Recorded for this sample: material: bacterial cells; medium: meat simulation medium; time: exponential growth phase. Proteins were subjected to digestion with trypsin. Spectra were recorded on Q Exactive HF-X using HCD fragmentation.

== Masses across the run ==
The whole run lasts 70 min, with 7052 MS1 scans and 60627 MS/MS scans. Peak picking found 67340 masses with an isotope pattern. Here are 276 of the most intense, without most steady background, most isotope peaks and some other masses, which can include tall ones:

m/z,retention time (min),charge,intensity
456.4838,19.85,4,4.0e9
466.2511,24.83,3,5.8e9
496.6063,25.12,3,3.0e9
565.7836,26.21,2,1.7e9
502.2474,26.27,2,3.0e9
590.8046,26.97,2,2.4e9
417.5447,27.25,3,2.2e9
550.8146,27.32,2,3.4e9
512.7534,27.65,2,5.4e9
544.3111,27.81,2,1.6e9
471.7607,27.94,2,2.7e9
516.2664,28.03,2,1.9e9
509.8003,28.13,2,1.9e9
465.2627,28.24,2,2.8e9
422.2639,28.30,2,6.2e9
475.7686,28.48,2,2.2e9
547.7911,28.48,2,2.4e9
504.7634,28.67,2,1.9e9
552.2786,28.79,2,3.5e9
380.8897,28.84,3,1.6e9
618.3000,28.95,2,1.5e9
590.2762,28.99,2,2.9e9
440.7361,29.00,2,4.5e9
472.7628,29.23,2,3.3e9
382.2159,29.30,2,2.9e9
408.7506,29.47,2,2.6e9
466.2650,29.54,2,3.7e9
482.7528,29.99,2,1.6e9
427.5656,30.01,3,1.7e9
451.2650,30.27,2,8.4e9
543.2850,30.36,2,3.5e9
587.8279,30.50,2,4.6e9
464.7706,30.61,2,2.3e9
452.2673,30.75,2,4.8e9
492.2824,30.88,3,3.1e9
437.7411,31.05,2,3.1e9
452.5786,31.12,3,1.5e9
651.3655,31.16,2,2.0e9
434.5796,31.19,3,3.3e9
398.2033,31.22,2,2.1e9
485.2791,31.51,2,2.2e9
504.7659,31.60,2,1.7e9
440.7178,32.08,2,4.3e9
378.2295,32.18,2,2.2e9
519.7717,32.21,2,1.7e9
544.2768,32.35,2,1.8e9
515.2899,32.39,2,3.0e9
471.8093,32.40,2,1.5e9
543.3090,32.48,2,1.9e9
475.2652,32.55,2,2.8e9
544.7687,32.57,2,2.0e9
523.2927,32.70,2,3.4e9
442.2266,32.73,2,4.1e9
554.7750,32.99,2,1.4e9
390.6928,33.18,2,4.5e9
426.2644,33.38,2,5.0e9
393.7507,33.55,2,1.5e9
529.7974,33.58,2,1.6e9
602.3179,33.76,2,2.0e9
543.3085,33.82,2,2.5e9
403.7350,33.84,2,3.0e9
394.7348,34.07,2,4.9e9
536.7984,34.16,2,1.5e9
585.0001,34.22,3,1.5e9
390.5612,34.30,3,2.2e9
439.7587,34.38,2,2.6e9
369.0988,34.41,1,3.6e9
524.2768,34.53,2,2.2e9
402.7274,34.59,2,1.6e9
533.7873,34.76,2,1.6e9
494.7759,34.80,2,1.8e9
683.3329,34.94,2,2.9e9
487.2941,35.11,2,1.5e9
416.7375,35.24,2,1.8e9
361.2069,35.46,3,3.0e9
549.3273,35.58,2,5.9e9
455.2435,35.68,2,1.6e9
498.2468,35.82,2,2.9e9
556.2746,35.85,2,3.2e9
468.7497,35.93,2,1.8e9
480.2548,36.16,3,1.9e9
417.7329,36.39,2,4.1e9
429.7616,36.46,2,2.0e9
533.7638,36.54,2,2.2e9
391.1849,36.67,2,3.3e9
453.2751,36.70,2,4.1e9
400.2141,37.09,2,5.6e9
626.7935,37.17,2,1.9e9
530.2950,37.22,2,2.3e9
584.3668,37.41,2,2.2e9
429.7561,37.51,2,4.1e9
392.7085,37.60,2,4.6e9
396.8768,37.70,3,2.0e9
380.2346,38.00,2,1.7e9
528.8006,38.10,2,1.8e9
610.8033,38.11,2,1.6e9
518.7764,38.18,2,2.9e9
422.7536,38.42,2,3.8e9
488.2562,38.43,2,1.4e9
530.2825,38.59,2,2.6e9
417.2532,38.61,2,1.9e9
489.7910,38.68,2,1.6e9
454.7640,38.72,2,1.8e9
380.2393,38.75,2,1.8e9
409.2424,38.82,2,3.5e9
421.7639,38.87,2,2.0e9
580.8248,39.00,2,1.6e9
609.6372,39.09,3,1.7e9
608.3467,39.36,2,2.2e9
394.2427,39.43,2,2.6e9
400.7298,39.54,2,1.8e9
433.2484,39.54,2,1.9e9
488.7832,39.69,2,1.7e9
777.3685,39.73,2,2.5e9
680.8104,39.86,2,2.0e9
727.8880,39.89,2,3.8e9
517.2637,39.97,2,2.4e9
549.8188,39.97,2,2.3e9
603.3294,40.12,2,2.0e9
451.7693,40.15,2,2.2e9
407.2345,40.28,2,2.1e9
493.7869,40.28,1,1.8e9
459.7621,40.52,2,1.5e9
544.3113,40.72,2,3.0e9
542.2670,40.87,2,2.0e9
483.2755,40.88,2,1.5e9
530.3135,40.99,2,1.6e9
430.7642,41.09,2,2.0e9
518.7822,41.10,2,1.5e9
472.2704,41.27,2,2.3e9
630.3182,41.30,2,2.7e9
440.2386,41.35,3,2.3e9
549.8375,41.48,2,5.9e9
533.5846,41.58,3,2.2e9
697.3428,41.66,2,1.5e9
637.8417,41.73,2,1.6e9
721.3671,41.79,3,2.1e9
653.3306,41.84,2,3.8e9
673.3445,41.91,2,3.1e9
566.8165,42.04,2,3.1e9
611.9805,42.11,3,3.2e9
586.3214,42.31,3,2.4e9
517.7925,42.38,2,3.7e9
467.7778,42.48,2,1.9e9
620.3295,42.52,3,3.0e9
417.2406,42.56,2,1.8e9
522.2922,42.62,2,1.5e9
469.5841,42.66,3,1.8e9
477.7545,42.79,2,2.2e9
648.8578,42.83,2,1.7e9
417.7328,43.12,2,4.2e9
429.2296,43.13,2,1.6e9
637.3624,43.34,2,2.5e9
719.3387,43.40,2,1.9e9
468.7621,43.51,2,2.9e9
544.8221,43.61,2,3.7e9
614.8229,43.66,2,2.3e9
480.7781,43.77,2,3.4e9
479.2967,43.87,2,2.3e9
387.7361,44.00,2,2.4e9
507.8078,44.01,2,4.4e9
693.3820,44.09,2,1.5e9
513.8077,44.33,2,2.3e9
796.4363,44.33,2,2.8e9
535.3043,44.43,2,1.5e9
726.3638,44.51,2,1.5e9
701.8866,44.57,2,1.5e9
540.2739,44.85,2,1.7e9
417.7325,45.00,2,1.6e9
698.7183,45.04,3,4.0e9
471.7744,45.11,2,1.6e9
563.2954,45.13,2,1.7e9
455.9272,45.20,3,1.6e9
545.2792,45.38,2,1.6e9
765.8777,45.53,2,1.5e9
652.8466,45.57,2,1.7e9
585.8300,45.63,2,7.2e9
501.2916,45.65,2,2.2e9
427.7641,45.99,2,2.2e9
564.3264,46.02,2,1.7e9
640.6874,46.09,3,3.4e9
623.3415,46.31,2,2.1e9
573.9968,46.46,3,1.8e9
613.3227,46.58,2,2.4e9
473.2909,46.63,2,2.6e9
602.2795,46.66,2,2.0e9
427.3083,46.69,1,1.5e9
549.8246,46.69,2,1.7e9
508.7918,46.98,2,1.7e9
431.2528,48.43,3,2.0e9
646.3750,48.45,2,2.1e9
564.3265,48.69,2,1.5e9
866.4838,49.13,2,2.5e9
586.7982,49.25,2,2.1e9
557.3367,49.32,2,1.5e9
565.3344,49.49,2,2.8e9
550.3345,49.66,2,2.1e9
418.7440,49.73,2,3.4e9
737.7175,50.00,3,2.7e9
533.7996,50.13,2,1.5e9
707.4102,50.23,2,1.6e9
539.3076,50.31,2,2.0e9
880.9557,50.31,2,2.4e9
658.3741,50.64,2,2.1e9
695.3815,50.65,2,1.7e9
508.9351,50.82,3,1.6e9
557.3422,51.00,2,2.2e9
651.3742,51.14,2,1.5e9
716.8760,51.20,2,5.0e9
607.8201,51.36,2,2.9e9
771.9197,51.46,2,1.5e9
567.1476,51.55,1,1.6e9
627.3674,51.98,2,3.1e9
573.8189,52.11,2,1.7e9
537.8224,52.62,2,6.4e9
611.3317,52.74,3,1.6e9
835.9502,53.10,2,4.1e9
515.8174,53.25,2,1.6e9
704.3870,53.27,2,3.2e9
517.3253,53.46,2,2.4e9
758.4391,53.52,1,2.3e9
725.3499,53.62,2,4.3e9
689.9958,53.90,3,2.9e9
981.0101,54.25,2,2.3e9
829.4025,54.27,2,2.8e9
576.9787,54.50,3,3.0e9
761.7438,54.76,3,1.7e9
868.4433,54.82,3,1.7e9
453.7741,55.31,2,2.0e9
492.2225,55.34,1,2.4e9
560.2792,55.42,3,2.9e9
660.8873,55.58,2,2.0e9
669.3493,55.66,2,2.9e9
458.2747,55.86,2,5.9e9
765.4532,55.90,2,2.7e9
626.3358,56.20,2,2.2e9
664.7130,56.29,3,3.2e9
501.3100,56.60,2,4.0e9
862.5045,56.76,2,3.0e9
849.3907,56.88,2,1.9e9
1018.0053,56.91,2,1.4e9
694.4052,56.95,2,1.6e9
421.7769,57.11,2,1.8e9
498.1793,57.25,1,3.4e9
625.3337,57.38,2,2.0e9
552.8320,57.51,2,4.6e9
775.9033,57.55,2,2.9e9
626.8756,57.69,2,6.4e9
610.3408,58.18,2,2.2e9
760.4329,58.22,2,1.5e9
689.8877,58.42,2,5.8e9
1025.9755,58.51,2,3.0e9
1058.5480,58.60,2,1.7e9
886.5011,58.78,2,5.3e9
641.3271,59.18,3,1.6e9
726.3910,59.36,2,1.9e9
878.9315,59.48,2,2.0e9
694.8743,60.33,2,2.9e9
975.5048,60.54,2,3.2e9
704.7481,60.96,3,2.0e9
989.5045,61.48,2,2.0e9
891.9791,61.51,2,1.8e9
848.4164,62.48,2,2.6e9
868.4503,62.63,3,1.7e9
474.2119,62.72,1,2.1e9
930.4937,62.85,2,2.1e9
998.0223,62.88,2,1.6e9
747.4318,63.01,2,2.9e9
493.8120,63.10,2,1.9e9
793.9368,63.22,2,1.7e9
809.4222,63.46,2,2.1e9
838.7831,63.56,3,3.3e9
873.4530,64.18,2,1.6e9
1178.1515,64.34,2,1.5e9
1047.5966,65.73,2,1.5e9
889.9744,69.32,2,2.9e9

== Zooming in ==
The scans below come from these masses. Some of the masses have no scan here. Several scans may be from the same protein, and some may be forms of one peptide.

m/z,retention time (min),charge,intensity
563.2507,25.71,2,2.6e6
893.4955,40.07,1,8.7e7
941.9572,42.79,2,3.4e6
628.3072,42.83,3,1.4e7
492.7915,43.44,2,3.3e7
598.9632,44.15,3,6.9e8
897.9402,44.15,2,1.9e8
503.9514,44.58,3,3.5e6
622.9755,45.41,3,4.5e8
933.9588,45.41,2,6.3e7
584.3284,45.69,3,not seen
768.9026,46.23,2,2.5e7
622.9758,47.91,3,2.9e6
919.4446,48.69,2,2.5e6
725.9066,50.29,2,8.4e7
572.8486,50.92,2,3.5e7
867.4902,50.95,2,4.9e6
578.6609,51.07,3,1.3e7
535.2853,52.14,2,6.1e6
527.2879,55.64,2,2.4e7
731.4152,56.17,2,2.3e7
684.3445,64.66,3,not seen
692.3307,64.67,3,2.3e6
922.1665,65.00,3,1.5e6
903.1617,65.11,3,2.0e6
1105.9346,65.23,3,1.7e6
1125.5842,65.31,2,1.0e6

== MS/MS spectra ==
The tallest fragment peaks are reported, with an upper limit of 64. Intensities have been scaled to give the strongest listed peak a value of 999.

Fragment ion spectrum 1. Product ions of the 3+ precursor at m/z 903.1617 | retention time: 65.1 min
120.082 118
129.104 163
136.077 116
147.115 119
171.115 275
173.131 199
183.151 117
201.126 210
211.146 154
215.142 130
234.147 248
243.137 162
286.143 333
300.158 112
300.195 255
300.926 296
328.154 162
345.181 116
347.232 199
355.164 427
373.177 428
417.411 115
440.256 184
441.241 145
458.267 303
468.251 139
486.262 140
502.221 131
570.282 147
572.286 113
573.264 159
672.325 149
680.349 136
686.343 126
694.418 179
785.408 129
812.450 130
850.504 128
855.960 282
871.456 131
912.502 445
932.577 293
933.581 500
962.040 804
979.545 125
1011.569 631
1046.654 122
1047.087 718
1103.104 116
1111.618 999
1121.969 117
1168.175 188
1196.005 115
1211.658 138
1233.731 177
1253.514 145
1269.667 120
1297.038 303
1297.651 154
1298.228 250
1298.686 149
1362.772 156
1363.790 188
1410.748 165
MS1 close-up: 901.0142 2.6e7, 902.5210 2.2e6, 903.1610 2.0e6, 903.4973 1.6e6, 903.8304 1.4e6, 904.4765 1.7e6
Labelled peaks:
  147.115 y1
  234.147 y2
  347.232 y3
  694.418 y6
  850.504 y8
  979.545 y9
  1410.748 y13
  812.450 y15^2
  855.960 y16^2
  912.502 y17^2
  962.040 y18^2
  1011.569 y19^2
  1047.087 y20^2
  1111.618 y21^2
  1168.175 y22^2
  1211.658 y23^2
  171.115 b2
  286.143 b3
  373.177 b4
  486.262 b5
  686.343 b7
  785.408 b8
  129.104 y1-18
  1103.104 y21-17^2
  355.164 b4-18
  468.251 b5-18
  345.181 a4
  458.267 a5
  173.131 internal SI-28
  201.126 internal SI
  215.142 internal IE-28
  243.137 internal IE
  300.158 internal EAV
  300.195 internal VIS
  136.077 imm. Y
Top hit: IGDSIEAVVISNVTSDKEGVAYLLSK (near certain)
Protein: 30S ribosomal protein S1 (rpsA, A0AB35G0T7)

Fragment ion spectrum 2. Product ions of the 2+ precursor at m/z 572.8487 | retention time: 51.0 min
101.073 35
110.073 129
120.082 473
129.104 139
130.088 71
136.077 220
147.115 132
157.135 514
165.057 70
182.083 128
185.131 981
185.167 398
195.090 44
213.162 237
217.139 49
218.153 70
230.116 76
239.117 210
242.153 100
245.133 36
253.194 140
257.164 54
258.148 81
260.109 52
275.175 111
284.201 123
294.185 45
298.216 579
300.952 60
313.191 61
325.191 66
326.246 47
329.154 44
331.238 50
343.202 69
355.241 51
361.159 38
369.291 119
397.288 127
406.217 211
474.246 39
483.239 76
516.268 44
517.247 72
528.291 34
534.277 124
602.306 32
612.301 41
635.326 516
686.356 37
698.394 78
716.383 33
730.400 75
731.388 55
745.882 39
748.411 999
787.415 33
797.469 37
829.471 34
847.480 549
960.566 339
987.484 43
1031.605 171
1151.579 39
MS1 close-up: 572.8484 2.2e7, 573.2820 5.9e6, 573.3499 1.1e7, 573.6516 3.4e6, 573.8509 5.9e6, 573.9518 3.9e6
Labelled peaks:
  147.115 y1
  275.175 y2
  406.217 y3
  534.277 y4
  635.326 y5
  748.411 y6
  847.480 y7
  960.566 y8
  1031.605 y9
  185.131 b2
  298.216 b3
  397.288 b4
  129.104 y1-18
  130.088 y1-17
  257.164 y2-18
  258.148 y2-17
  516.268 y4-18
  517.247 y4-17
  730.400 y6-18
  731.388 y6-17
  829.471 y7-18
  157.135 a2
  369.291 a4
  185.167 internal LV-28
  213.162 internal LV
  230.116 internal TQ
  260.109 internal QM
  284.201 internal ALV
  325.191 internal LTQ-18
  326.246 internal LVL
  343.202 internal LTQ
  361.159 internal TQM
  474.246 internal LTQM
  101.073 imm. Q
Top hit: LALVLTQMQK (near certain)
Protein: DNA polymerase III polC-type (KII88_07480, A0AB35G0L3)

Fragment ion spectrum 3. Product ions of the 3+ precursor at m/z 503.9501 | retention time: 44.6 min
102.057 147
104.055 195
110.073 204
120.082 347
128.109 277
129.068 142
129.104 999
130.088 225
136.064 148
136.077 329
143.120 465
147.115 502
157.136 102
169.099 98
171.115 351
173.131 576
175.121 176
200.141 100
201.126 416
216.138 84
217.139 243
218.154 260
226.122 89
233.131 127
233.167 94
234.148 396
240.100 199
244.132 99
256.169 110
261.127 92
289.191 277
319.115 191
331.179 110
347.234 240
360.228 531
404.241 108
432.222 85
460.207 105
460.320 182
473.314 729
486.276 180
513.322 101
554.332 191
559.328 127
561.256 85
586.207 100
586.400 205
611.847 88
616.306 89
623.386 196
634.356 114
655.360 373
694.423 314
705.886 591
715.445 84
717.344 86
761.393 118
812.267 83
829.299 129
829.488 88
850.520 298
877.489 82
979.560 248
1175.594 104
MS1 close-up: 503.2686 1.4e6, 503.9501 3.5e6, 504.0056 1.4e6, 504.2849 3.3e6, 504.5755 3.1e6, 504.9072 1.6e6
Against scan 1, this peptide measures about 1197.63 Da lighter. Recurring here: that scan's y1, y2, y3, y6, y8 and y9.
Labelled peaks:
  147.115 y1
  234.148 y2
  347.234 y3
  460.320 y4
  623.386 y5
  694.423 y6
  850.520 y8
  979.560 y9
  554.332 y10^2
  611.847 y11^2
  655.360 y12^2
  705.886 y13^2
  201.126 b2
  129.104 y1-18
  130.088 y1-17
  216.138 y2-18
  173.131 a2
  102.057 imm. E
  136.077 imm. Y
Top hit: VTSDKEGVAYLLSK (near certain)
Protein: 30S ribosomal protein S1 (rpsA, A0AB35G0T7)

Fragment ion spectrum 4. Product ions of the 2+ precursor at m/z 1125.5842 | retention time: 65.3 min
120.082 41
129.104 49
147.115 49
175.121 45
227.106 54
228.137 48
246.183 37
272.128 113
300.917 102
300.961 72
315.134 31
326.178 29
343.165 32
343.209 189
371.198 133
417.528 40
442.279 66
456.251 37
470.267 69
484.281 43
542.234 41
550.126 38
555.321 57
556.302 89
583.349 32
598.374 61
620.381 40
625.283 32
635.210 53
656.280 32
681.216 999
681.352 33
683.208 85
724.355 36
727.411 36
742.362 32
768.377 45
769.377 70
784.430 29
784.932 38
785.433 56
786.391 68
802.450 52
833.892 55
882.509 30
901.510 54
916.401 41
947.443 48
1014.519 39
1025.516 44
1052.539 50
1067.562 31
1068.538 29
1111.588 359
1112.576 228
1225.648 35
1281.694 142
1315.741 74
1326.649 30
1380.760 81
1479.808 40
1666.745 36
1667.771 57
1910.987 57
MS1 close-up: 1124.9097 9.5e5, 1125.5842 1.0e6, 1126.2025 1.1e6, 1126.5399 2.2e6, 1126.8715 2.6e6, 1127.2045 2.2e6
Labelled peaks:
  175.121 y1
  343.209 y3
  442.279 y4
  598.374 y6
  727.411 y7
  1014.519 y10
  1111.588 y11
  556.302 y11^2
  1281.694 y13
  1380.760 y14
  1479.808 y15
  343.165 b3
  326.178 y3-17
Top hit: IDNDNQAVVGLPTGEEGVVPAR (near certain)
Protein: 30S ribosomal protein S1 (rpsA, A0AB35G0T7)

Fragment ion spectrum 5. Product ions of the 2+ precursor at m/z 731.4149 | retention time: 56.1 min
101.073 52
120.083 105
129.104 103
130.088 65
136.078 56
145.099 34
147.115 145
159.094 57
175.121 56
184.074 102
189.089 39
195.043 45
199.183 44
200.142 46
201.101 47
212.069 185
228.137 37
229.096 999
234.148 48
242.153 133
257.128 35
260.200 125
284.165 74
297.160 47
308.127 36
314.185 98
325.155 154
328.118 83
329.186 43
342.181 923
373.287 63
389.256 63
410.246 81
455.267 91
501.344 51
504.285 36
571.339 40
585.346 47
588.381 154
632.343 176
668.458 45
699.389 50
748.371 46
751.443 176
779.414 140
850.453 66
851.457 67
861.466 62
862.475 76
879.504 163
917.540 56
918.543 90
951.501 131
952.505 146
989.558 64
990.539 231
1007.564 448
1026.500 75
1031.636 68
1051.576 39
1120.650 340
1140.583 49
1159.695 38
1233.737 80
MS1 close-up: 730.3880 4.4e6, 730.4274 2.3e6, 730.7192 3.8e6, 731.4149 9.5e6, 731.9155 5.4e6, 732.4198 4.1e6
Labelled peaks:
  147.115 y1
  260.200 y2
  373.287 y3
  501.344 y4
  588.381 y5
  751.443 y6
  879.504 y7
  1007.564 y8
  504.285 y8^2
  1120.650 y9
  1233.737 y10
  229.096 b2
  342.181 b3
  455.267 b4
  129.104 y1-18
  130.088 y1-17
  862.475 y7-17
  989.558 y8-18
  990.539 y8-17
  212.069 b2-17
  325.155 b3-17
  201.101 a2
  314.185 a3
  200.142 internal NL-28
  228.137 internal NL
  242.153 internal IQ
  257.128 internal QQ
  329.186 internal SQI
  101.073 imm. Q
  136.078 imm. Y
Top hit: NNLIQQYSQILK (near certain)
Protein: DNA polymerase III polC-type (KII88_07480, A0AB35G0L3)

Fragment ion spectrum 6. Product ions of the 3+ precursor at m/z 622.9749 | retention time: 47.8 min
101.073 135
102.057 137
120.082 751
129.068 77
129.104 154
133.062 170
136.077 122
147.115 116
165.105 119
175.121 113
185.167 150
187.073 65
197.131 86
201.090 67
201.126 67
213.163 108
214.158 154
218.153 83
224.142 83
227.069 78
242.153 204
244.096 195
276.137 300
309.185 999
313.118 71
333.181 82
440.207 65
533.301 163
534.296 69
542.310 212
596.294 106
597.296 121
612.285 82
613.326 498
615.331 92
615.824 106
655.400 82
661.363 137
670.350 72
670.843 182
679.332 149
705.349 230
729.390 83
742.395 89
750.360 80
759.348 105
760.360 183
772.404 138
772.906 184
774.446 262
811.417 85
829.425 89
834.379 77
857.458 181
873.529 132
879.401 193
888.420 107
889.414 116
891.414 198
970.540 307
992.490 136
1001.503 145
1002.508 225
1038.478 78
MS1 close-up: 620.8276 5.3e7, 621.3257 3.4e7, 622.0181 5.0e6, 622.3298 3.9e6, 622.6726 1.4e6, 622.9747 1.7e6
Labelled peaks:
  147.115 y1
  218.153 y2
  333.181 y3
  533.301 y5
  705.349 y7
  834.379 y8
  891.414 y9
  1038.478 y10
  742.395 b6
  829.425 b7
  129.104 y1-18
  201.126 y2-17
  612.285 b5-17
  811.417 b7-18
  759.348 b14-17^2
  244.096 internal GEG
  102.057 imm. E
  120.082 imm. F
Top hit: KAWENLSFGEGDTVDAK (near certain)
Protein: 30S ribosomal protein S1 (rpsA, A0AB35G0T7)

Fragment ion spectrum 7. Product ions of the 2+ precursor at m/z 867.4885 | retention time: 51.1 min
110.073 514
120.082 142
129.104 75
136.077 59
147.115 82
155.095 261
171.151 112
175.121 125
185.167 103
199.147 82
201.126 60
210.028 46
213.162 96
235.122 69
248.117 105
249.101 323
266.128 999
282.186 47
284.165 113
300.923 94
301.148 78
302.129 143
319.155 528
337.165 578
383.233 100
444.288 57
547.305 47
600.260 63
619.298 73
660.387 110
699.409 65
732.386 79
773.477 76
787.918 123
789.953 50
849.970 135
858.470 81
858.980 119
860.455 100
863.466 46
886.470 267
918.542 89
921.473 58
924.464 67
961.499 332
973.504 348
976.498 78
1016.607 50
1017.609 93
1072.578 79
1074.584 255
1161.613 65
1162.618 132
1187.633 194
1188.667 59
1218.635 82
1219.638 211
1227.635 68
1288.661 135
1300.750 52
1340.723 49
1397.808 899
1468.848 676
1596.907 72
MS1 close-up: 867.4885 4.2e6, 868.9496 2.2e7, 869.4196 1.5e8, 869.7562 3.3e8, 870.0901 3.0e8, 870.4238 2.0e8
Labelled peaks:
  175.121 y1
  732.386 y6
  860.455 y7
  961.499 y8
  1074.584 y9
  1397.808 y12
  699.409 y12^2
  1468.848 y13
  1596.907 y14
  266.128 b2
  337.165 b3
  547.305 b5
  660.387 b6
  773.477 b7
  1300.750 b12
  789.953 y14-18^2
  248.117 b2-18
  249.101 b2-17
  319.155 b3-18
  858.980 p-17^2
  282.186 internal APL
  110.073 imm. H
Top hit: HQAPLLITQLNAMQR (near certain)
Protein: DNA polymerase III polC-type (KII88_07480, A0AB35G0L3)

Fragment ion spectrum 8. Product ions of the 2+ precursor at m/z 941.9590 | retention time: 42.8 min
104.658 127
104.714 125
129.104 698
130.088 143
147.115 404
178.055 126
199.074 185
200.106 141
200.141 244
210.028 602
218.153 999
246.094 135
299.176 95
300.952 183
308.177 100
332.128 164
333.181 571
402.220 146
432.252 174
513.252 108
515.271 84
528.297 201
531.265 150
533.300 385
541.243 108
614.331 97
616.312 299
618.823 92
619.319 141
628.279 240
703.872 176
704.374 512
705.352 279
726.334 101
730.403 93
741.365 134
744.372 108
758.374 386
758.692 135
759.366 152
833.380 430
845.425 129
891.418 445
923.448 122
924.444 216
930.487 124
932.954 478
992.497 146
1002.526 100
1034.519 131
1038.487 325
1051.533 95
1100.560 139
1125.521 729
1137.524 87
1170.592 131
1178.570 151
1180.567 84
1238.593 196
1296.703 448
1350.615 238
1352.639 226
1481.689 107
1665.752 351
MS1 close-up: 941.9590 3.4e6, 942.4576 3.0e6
Against scan 6, the neutral mass is about 16.00 Da heavier. Recurring here: that scan's y1, y2, y3, y5, y7, y9 and y10. Shifted by that mass: scan 6's b7 to 845.425.
Labelled peaks:
  147.115 y1
  218.153 y2
  333.181 y3
  432.252 y4
  533.300 y5
  705.352 y7
  891.418 y9
  1038.487 y10
  1125.521 y11
  1238.593 y12
  1352.639 y13
  1481.689 y14
  200.141 b2
  402.220 b3
  531.265 b4
  845.425 b7
  992.497 b8
  1178.570 b10
  1350.615 b12
  726.334 b13^2
  1665.752 b15
  833.380 b15^2
  129.104 y1-18
  130.088 y1-17
  513.252 b4-18
  628.279 b5-17
  741.365 b6-17
  932.954 p-18^2
  332.128 internal W[Oxidation]E
Top hit: KAW[Oxidation]ENLSFGEGDTVDAK (very likely)
Protein: 30S ribosomal protein S1 (rpsA, A0AB35G0T7)

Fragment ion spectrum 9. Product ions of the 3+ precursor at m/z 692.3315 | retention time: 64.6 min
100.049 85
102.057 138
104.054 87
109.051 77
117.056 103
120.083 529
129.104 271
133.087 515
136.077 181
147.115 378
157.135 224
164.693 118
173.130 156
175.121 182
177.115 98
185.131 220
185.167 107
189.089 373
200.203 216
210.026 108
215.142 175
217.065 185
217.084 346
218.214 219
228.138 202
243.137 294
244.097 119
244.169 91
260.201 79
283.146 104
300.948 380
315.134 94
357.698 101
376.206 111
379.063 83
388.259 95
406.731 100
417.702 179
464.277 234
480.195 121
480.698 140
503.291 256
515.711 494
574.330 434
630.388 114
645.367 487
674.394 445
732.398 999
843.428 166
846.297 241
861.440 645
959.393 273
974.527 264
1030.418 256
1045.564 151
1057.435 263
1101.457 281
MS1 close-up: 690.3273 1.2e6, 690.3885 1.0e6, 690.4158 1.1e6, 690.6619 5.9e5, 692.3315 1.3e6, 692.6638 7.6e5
Labelled peaks:
  147.115 y1
  260.201 y2
  388.259 y3
  503.291 y4
  574.330 y5
  645.367 y6
  732.398 y7
  861.440 y8
  974.527 y9
  1045.564 y10
  217.084 b2
  846.297 b7
  1030.418 b9
  1101.457 b10
  129.104 y1-18
  357.698 y7-18^2
  843.428 y8-18
  189.089 a2
  157.135 internal LA-28
  185.131 internal LA
  215.142 internal LE-28
  243.137 internal LE
  244.097 internal DQ
  315.134 internal ADQ
  102.057 imm. E
  120.083 imm. F
Top hit: SETNNEFLAALESAADQIK with an aluminium ion in place of three protons (+23.958 Da); the site is not settled (very likely)
Protein: 30S ribosomal protein S1 (rpsA, A0AB35G0T7)

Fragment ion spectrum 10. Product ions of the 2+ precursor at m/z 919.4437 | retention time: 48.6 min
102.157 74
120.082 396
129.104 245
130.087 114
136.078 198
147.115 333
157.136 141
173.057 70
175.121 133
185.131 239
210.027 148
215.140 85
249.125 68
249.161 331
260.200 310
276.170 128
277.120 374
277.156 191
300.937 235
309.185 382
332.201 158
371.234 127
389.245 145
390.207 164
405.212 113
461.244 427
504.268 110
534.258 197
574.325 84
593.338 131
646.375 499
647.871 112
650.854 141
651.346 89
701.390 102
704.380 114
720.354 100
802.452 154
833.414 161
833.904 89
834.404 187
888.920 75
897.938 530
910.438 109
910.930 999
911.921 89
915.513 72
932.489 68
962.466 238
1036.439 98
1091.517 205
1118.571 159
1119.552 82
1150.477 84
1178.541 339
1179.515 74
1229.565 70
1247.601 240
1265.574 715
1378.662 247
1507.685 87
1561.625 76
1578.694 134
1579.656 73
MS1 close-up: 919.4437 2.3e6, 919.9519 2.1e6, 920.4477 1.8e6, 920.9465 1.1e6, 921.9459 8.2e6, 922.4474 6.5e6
Labelled peaks:
  147.115 y1
  260.200 y2
  389.245 y3
  504.268 y4
  802.452 y7
  915.513 y8
  593.338 y10^2
  650.854 y11^2
  833.414 y14^2
  173.057 b1
  1036.439 b8
  1150.477 b9
  1578.694 b13
  129.104 y1-18
  130.087 y1-17
  371.234 y3-18
  1561.625 b13-17
  910.438 p-18^2
  910.930 p-17^2
  136.078 imm. Y
Top hit: [Carbamyl]-EYSDDRNINLADELK (very likely)
Protein: 30S ribosomal protein S1 (rpsA, A0AB35G0T7)

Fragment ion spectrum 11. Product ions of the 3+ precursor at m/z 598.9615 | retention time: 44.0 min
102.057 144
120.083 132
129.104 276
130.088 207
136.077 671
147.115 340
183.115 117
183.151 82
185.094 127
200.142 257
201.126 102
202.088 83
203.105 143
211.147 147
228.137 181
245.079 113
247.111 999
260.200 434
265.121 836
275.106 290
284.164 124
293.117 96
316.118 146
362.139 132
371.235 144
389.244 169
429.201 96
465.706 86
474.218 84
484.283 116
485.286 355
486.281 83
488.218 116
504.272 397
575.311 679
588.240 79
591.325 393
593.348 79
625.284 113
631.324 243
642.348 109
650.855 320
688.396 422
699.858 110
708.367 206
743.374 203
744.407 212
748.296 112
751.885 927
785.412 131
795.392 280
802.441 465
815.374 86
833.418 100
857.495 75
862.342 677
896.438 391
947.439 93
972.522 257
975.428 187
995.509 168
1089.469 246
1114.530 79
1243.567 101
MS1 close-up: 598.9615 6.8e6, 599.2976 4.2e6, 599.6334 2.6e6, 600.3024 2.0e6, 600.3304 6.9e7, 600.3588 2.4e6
Compared with scan 10, the neutral mass is about 43.01 Da lighter. Shared peaks include that scan's y1, y2, y3, y4, y7, y11^2 and y14^2.
Labelled peaks:
  147.115 y1
  260.200 y2
  389.244 y3
  504.272 y4
  575.311 y5
  688.396 y6
  802.441 y7
  650.855 y11^2
  708.367 y12^2
  751.885 y13^2
  833.418 y14^2
  293.117 b2
  129.104 y1-18
  130.088 y1-17
  371.235 y3-18
  785.412 y7-17
  699.858 y12-17^2
  743.374 y13-17^2
  275.106 b2-18
  362.139 b3-18
  748.296 b6-18
  862.342 b7-18
  975.428 b8-18
  488.218 b8-18^2
  1089.469 b9-18
  102.057 a1
  265.121 a2
  200.142 internal NI-28
  228.137 internal NI
  245.079 internal DE
  316.118 internal ADE
  429.201 internal LADE
  136.077 imm. Y
Top hit: EYSDDRNINLADELK (near certain)
Protein: 30S ribosomal protein S1 (rpsA, A0AB35G0T7)

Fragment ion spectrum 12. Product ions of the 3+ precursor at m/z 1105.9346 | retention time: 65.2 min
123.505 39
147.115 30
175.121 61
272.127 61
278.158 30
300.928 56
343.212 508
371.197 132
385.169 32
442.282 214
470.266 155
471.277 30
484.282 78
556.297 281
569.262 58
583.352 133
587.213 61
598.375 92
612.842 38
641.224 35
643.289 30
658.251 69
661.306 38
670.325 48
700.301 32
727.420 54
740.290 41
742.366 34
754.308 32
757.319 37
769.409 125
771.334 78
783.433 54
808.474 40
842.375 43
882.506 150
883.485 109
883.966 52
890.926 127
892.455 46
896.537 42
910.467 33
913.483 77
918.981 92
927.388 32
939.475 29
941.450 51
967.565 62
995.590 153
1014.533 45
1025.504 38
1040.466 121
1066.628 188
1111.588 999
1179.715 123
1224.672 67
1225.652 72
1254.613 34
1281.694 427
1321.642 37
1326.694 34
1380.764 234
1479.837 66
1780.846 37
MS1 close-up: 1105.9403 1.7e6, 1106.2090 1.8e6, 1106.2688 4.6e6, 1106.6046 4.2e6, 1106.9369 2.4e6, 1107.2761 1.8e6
Compared with scan 4, this peptide measures about 1065.63 Da heavier. Shared peaks include scan 4's y6, y7, y10, y11, y11^2, y13, y14 and y15.
Labelled peaks:
  175.121 y1
  343.212 y3
  442.282 y4
  598.375 y6
  727.420 y7
  913.483 y9
  1014.533 y10
  1111.588 y11
  556.297 y11^2
  1224.672 y12
  612.842 y12^2
  1281.694 y13
  1380.764 y14
  1479.837 y15
  272.127 b3
  371.197 b4
  470.266 b5
  583.352 b6
  882.506 b9
  995.590 b10
  1066.628 b11
  1179.715 b12
Top hit: VGDVVIGELLAIDNDNQAVVGLPTGEEGVVPAR (near certain)
Protein: 30S ribosomal protein S1 (rpsA, A0AB35G0T7)

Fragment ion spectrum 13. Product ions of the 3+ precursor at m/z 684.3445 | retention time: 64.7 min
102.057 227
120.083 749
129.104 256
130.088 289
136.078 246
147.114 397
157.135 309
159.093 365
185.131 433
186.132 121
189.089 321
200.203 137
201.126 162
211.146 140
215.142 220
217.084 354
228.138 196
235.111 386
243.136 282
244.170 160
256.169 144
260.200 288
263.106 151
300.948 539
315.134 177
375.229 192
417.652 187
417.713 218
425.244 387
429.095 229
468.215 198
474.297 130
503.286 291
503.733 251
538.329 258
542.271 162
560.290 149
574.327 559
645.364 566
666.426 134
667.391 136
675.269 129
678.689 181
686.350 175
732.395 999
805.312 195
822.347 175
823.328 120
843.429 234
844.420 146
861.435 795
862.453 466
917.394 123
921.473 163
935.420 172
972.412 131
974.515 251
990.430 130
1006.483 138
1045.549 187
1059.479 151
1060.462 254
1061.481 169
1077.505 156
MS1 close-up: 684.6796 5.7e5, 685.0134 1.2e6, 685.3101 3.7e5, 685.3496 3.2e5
Relative to scan 9, this peptide measures about 23.96 Da lighter. The peaks in common include scan 9's y2, y4, y5, y6, y7, y8, y9 and y10. Shifted by that mass: that scan's b7 to 822.347, b10 to 1077.505.
Labelled peaks:
  147.114 y1
  260.200 y2
  503.286 y4
  574.327 y5
  645.364 y6
  732.395 y7
  861.435 y8
  974.515 y9
  1045.549 y10
  217.084 b2
  675.269 b6
  822.347 b7
  935.420 b8
  1077.505 b10
  129.104 y1-18
  130.088 y1-17
  843.429 y8-18
  844.420 y8-17
  805.312 b7-17
  917.394 b8-18
  1059.479 b10-18
  1060.462 b10-17
  189.089 a2
  157.135 internal LA-28
  185.131 internal LA
  215.142 internal LE-28
  243.136 internal LE
  256.169 internal LAA
  315.134 internal ADQ
  102.057 imm. E
  120.083 imm. F
  186.132 internal LA+i
Top hit: SETNNEFLAALESAADQIK (near certain)
Protein: 30S ribosomal protein S1 (rpsA, A0AB35G0T7)

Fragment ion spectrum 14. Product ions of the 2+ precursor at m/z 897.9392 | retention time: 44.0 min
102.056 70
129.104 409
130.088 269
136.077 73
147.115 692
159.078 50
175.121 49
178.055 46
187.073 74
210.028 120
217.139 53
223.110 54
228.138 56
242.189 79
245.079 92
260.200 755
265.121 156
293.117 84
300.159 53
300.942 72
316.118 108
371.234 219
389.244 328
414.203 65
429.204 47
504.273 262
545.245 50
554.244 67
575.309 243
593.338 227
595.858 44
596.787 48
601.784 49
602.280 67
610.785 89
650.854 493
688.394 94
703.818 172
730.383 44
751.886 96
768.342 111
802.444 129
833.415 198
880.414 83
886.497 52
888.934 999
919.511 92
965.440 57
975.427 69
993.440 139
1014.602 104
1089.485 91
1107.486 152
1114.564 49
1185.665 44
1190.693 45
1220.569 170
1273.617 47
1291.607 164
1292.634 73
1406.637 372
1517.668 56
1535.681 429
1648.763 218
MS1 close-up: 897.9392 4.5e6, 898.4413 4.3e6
The same neutral mass as scan 11, at another charge and at about the same time. The peaks in common include that scan's y3, y4, y5, y6, y7, y11^2, y13^2 and y14^2.
Labelled peaks:
  147.115 y1
  260.200 y2
  389.244 y3
  504.273 y4
  575.309 y5
  688.394 y6
  802.444 y7
  1185.665 y10
  593.338 y10^2
  650.854 y11^2
  751.886 y13^2
  833.415 y14^2
  293.117 b2
  993.440 b8
  1107.486 b9
  554.244 b9^2
  1220.569 b10
  610.785 b10^2
  1291.607 b11
  1406.637 b12
  703.818 b12^2
  1535.681 b13
  768.342 b13^2
  1648.763 b14
  129.104 y1-18
  130.088 y1-17
  242.189 y2-18
  371.234 y3-18
  975.427 b8-18
  545.245 b9-18^2
  601.784 b10-18^2
  602.280 b10-17^2
  1517.668 b13-18
  102.056 a1
  265.121 a2
  965.440 a8
  888.934 p-18^2
  159.078 internal AD-28
  187.073 internal AD
  228.138 internal NI
  245.079 internal DE
  300.159 internal LAD
  316.118 internal ADE
  414.203 internal NLAD
  429.204 internal LADE
  136.077 imm. Y
Top hit: EYSDDRNINLADELK (near certain)
Protein: 30S ribosomal protein S1 (rpsA, A0AB35G0T7)

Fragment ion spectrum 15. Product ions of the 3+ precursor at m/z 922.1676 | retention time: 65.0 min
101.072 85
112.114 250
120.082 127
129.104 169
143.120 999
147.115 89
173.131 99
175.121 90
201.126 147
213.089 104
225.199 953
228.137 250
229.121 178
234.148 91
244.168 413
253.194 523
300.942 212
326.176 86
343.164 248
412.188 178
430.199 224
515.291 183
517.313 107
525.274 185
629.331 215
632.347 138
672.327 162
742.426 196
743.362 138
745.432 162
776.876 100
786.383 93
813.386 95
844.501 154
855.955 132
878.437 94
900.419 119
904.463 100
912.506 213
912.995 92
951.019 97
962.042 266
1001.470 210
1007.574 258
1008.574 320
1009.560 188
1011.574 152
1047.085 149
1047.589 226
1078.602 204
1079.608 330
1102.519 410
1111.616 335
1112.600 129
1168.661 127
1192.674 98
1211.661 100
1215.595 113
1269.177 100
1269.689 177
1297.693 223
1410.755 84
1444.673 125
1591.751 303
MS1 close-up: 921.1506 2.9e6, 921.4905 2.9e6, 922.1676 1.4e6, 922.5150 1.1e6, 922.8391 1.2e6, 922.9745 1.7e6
Relative to scan 1, this peptide measures about 57.02 Da heavier. Recurring here: that scan's y13, y16^2, y17^2, y18^2, y19^2, y20^2, y21^2 and y23^2. Shifted by that mass: scan 1's b2 to 228.137, b3 to 343.164, b4 to 430.199, b7 to 743.362.
Labelled peaks:
  147.115 y1
  234.148 y2
  1410.755 y13
  855.955 y16^2
  912.506 y17^2
  962.042 y18^2
  1011.574 y19^2
  1047.085 y20^2
  1111.616 y21^2
  1211.661 y23^2
  1269.177 y24^2
  1297.693 y25^2
  228.137 b2
  343.164 b3
  430.199 b4
  672.327 b6
  743.362 b7
  129.104 y1-18
  412.188 b4-18
  525.274 b5-18
  143.120 a1
  1047.589 y20^2+i
  1269.689 y24^2+i
Top hit: [Carbamidomethyl]-IGDSIEAVVISNVTSDKEGVAYLLSK (very likely)
Protein: 30S ribosomal protein S1 (rpsA, A0AB35G0T7)

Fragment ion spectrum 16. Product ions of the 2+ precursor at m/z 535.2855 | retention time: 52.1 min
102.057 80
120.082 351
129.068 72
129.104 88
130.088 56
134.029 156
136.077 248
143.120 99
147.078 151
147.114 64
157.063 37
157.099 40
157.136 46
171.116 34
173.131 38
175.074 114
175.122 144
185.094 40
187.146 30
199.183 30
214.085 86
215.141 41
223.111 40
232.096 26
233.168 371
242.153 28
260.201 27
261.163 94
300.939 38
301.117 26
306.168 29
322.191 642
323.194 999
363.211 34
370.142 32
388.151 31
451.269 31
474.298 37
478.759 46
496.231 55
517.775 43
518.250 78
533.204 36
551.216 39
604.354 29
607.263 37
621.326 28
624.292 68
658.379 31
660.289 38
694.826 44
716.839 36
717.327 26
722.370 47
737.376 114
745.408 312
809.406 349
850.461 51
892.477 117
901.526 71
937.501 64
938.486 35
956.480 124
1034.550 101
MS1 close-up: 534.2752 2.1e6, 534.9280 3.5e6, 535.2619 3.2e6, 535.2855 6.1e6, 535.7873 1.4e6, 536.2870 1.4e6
Labelled peaks:
  175.122 y1
  621.326 y4
  722.370 y5
  809.406 y6
  956.480 y7
  261.163 b2
  658.379 y5-64
  745.408 y6-64
  892.477 y7-64
  233.168 a2
  120.082 imm. F
Top hit: IFSTM[Oxidation]WLR (near certain)
Protein: DNA polymerase III polC-type (KII88_07480, A0AB35G0L3)

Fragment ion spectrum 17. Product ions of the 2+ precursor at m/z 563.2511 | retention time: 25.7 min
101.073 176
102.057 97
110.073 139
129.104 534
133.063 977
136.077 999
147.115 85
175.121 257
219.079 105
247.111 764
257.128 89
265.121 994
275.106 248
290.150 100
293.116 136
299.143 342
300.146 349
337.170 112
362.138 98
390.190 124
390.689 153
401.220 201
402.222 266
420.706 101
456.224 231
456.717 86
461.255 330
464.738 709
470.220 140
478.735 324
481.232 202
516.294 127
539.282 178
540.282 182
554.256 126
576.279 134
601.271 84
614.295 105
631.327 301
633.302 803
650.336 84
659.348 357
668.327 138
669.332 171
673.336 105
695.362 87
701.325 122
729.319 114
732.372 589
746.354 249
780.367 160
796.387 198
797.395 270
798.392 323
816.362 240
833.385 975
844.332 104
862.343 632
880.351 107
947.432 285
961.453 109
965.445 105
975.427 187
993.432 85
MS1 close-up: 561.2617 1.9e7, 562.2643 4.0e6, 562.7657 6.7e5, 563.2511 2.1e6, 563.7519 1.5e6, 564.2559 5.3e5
Relative to scan 14, the neutral mass is about 669.38 Da lighter. Recurring here: that scan's b2 and b8. Shifted by that mass: scan 14's y7 to 133.063 (y1 here), y10 to 516.294 (y4 here).
Labelled peaks:
  133.063 y1
  516.294 y4
  631.327 y5
  746.354 y6
  833.385 y7
  293.116 b2
  880.351 b7
  993.432 b8
  614.295 y5-17
  729.319 y6-17
  816.362 y7-17
  275.106 b2-18
  362.138 b3-18
  862.343 b7-18
  975.427 b8-18
  102.057 a1
  265.121 a2
  965.445 a8
  554.256 p-18^2
  136.077 imm. Y
Top hit: EYSDDRNIN (near certain)
Protein: 30S ribosomal protein S1 (rpsA, A0AB35G0T7)

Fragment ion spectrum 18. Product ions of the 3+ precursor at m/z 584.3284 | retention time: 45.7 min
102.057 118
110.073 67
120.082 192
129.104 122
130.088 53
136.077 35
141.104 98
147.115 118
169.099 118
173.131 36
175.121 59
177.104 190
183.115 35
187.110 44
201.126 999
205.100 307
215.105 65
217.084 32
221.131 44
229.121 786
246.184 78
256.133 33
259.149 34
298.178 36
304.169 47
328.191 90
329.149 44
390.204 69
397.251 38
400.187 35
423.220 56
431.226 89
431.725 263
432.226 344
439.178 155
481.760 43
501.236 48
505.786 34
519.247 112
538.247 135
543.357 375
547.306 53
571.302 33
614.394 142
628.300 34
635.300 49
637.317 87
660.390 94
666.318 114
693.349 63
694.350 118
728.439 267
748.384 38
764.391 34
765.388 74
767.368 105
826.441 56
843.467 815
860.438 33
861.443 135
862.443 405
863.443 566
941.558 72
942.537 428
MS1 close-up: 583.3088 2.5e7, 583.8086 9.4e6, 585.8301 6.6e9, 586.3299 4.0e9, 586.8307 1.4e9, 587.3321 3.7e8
Labelled peaks: no ion series assigned
Top hit: unknown

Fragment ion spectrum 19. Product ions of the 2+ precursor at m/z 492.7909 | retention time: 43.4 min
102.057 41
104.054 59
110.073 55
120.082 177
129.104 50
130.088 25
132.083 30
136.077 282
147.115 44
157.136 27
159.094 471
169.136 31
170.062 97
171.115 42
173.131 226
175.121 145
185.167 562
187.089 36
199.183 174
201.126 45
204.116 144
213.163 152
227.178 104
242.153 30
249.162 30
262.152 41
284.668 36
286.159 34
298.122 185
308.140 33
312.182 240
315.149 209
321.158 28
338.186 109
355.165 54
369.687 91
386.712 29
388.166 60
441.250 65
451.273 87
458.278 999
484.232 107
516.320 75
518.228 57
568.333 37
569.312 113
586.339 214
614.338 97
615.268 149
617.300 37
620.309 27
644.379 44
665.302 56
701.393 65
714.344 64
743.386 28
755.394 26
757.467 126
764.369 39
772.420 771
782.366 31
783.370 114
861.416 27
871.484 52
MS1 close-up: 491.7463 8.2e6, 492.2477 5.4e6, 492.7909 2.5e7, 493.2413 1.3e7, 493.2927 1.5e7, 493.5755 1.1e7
Labelled peaks:
  175.121 y1
  262.152 y2
  458.278 y4
  586.339 y5
  772.420 y6
  386.712 y6^2
  871.484 y7
  213.163 b2
  441.250 y4-17
  568.333 y5-18
  569.312 y5-17
  284.668 y5-18^2
  755.394 y6-17
  185.167 a2
  286.159 internal VW
  315.149 internal WQ
  159.094 imm. W
Top hit: LVWQPVSR (near certain)
Protein: DNA polymerase III polC-type (KII88_07480, A0AB35G0L3)
Further peaks fit a co-eluting peptide: VPAGEYFVMGDHR/3 at m/z 493.24, with y2 312.182, y4 484.232, b6 617.300, y6 714.344, b7 764.369, y7 861.416

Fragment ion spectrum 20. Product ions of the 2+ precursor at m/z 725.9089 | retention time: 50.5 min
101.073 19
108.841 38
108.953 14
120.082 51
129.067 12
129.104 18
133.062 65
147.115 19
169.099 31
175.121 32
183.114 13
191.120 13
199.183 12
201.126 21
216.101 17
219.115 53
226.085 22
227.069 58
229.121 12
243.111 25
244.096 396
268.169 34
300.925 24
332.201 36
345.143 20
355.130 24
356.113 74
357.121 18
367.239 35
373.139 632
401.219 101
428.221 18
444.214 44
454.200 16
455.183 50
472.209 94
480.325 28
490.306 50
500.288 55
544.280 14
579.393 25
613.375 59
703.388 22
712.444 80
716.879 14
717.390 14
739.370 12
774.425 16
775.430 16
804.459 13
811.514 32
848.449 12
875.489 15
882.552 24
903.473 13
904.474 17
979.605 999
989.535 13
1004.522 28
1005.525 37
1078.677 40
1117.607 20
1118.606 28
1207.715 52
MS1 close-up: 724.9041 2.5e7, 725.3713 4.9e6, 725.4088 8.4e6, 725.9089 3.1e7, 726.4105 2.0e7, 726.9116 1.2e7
Labelled peaks:
  175.121 y1
  401.219 y3
  500.288 y4
  613.375 y5
  712.444 y6
  811.514 y7
  882.552 y8
  979.605 y9
  490.306 y9^2
  1078.677 y10
  1207.715 y11
  244.096 b2
  373.139 b3
  472.209 b4
  739.370 b7
  226.085 b2-18
  227.069 b2-17
  355.130 b3-18
  356.113 b3-17
  454.200 b4-18
  455.183 b4-17
  216.101 a2
  345.143 a3
  444.214 a4
  717.390 p-17^2
  169.099 internal PA
  201.126 internal EV-28
  229.121 internal EV
  268.169 internal VPA
  367.239 internal VPAV
  480.325 internal PAVVI
  579.393 internal PAVVIV
  101.073 imm. Q
Top hit: DQEVPAVVIVPER (near certain)
Protein: DNA polymerase III polC-type (KII88_07480, A0AB35G0L3)

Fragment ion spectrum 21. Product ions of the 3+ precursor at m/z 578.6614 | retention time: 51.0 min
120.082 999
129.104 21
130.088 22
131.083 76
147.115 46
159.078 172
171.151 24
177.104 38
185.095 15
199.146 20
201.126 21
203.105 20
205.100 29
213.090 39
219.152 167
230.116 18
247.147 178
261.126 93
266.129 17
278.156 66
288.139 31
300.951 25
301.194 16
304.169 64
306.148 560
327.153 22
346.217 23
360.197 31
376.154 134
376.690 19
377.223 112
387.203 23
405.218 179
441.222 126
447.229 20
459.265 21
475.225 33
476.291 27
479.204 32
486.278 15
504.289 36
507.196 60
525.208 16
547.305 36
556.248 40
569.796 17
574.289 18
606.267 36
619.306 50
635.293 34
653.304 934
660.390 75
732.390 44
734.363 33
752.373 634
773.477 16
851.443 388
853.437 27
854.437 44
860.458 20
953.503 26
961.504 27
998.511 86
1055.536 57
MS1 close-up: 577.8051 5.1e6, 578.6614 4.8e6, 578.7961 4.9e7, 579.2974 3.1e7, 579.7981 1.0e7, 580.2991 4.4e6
The same neutral mass as scan 7, at another charge and at about the same time. The peaks in common include scan 7's b2, b5, b6, b7, y6, y7 and y8.
Labelled peaks:
  619.306 y5
  732.390 y6
  860.458 y7
  961.504 y8
  266.129 b2
  547.305 b5
  660.390 b6
  773.477 b7
Top hit: HQAPLLITQLNAMQR (very likely)
Protein: DNA polymerase III polC-type (KII88_07480, A0AB35G0L3)
Further peaks fit a co-eluting peptide: TGFVVPDYMK/2 at m/z 578.80, with y1 147.115, b2 159.078, y2 278.156, b3 306.148, b4 405.218, y3 441.222, b5 504.289, y4 556.248, y5 653.304, y6 752.373, y7 851.443, y8 998.511, y9 1055.536

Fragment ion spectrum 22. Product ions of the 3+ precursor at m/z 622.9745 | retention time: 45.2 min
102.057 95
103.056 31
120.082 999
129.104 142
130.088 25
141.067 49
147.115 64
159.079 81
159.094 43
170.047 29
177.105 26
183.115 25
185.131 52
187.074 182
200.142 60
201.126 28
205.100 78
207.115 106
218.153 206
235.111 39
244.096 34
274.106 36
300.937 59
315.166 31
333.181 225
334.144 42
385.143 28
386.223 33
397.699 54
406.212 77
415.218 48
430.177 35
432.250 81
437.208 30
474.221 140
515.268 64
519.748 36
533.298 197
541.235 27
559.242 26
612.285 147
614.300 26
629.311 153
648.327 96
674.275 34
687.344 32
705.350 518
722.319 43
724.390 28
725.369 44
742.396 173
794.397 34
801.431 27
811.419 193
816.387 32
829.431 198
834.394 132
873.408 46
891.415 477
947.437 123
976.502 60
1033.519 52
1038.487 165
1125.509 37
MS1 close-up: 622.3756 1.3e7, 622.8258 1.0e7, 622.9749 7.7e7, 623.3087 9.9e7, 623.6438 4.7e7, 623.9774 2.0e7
The same precursor as scan 6, but 3 min earlier. The peaks in common include that scan's y1, y2, y3, y5, y7, y8, y9 and y10.
Labelled peaks:
  147.115 y1
  218.153 y2
  333.181 y3
  432.250 y4
  533.298 y5
  648.327 y6
  705.350 y7
  834.394 y8
  891.415 y9
  1038.487 y10
  519.748 y10^2
  1125.509 y11
  200.142 b2
  386.223 b3
  515.268 b4
  629.311 b5
  742.396 b6
  829.431 b7
  415.218 b7^2
  976.502 b8
  1033.519 b9
  129.104 y1-18
  130.088 y1-17
  201.126 y2-17
  315.166 y3-18
  687.344 y7-18
  816.387 y8-18
  873.408 y9-18
  437.208 y9-18^2
  183.115 b2-17
  612.285 b5-17
  724.390 b6-18
  725.369 b6-17
  811.419 b7-18
  406.212 b7-18^2
  801.431 a7
  159.079 internal GE-28
  177.105 internal FG-28
  187.074 internal GE
  205.100 internal FG
  207.115 internal SF-28
  235.111 internal SF
  244.096 internal EN
  274.106 internal GDT
  334.144 internal FGE
  430.177 internal WEN
  102.057 imm. E
  120.082 imm. F
  159.094 imm. W
Top hit: KAWENLSFGEGDTVDAK (near certain)
Protein: 30S ribosomal protein S1 (rpsA, A0AB35G0T7)

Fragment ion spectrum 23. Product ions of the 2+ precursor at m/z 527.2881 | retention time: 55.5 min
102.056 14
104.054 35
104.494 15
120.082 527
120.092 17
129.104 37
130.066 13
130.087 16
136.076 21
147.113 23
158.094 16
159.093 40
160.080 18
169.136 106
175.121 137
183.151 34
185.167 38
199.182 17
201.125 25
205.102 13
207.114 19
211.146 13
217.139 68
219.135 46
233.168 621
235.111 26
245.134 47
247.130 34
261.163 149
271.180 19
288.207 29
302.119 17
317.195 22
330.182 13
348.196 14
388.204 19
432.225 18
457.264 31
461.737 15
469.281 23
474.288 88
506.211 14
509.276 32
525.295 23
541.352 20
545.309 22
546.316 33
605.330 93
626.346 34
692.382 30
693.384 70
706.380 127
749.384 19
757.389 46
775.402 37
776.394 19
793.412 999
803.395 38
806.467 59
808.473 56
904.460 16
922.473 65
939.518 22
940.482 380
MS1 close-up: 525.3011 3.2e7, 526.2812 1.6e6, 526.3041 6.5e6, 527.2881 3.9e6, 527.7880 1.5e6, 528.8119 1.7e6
Compared with scan 16, this peptide measures about 15.99 Da lighter. Recurring here: that scan's b2 and y1. Shifted by that mass: scan 16's y4 to 605.330, y5 to 706.380, y6 to 793.412, y7 to 940.482.
Labelled peaks:
  175.121 y1
  288.207 y2
  474.288 y3
  605.330 y4
  706.380 y5
  793.412 y6
  940.482 y7
  261.163 b2
  348.196 b3
  158.094 y1-17
  271.180 y2-17
  457.264 y3-17
  775.402 y6-18
  388.204 y6-18^2
  922.473 y7-18
  461.737 y7-18^2
  330.182 b3-18
  233.168 a2
  207.114 internal FS-28
  235.111 internal FS
  506.211 internal STMW
  104.054 imm. M
  120.082 imm. F
  159.093 imm. W
Top hit: IFSTMWLR (near certain)
Protein: DNA polymerase III polC-type (KII88_07480, A0AB35G0L3)

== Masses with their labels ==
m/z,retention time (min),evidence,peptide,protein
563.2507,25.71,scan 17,EYSDDRNIN,rpsA
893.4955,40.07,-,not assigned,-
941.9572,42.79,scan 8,KAW[Oxidation]ENLSFGEGDTVDAK,rpsA
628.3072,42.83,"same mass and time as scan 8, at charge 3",KAW[Oxidation]ENLSFGEGDTVDAK,rpsA
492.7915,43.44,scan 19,LVWQPVSR,DNA polymerase III polC-type (A0AB35G0L3)
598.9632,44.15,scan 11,EYSDDRNINLADELK,rpsA
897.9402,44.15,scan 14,EYSDDRNINLADELK,rpsA
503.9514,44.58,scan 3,VTSDKEGVAYLLSK,rpsA
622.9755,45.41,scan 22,KAWENLSFGEGDTVDAK,rpsA
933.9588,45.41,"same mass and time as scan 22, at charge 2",KAWENLSFGEGDTVDAK,rpsA
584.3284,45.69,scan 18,not assigned,-
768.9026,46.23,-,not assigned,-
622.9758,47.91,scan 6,KAWENLSFGEGDTVDAK,rpsA
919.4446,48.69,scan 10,[Carbamyl]-EYSDDRNINLADELK,rpsA
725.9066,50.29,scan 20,DQEVPAVVIVPER,DNA polymerase III polC-type (A0AB35G0L3)
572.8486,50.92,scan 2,LALVLTQMQK,DNA polymerase III polC-type (A0AB35G0L3)
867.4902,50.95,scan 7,HQAPLLITQLNAMQR,DNA polymerase III polC-type (A0AB35G0L3)
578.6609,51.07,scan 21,HQAPLLITQLNAMQR,DNA polymerase III polC-type (A0AB35G0L3)
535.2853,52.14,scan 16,IFSTM[Oxidation]WLR,DNA polymerase III polC-type (A0AB35G0L3)
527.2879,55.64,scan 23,IFSTMWLR,DNA polymerase III polC-type (A0AB35G0L3)
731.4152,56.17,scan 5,NNLIQQYSQILK,DNA polymerase III polC-type (A0AB35G0L3)
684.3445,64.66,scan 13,SETNNEFLAALESAADQIK,rpsA
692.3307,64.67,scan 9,SETNNEFLAALESAADQIK + an aluminium ion in place of three protons (+23.958 Da) (site open),rpsA
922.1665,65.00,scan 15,[Carbamidomethyl]-IGDSIEAVVISNVTSDKEGVAYLLSK,rpsA
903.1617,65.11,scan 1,IGDSIEAVVISNVTSDKEGVAYLLSK,rpsA
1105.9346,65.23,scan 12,VGDVVIGELLAIDNDNQAVVGLPTGEEGVVPAR,rpsA
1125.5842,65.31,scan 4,IDNDNQAVVGLPTGEEGVVPAR,rpsA

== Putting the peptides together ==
- Scans 1, 3, 4, 6, 8, 9, 10, 11, 12, 13, 14, 15, 17 and 22: 8 peptides of 30S ribosomal protein S1 (rpsA, A0AB35G0T7). These scans cover residues 2-94 and 101-117 of its 397 residues.
- Scans 2, 5, 7, 16, 19, 20, 21 and 23: 6 peptides of DNA polymerase III polC-type (KII88_07480, A0AB35G0L3). These scans cover residues 718-771 and 788-799 of its 801 residues.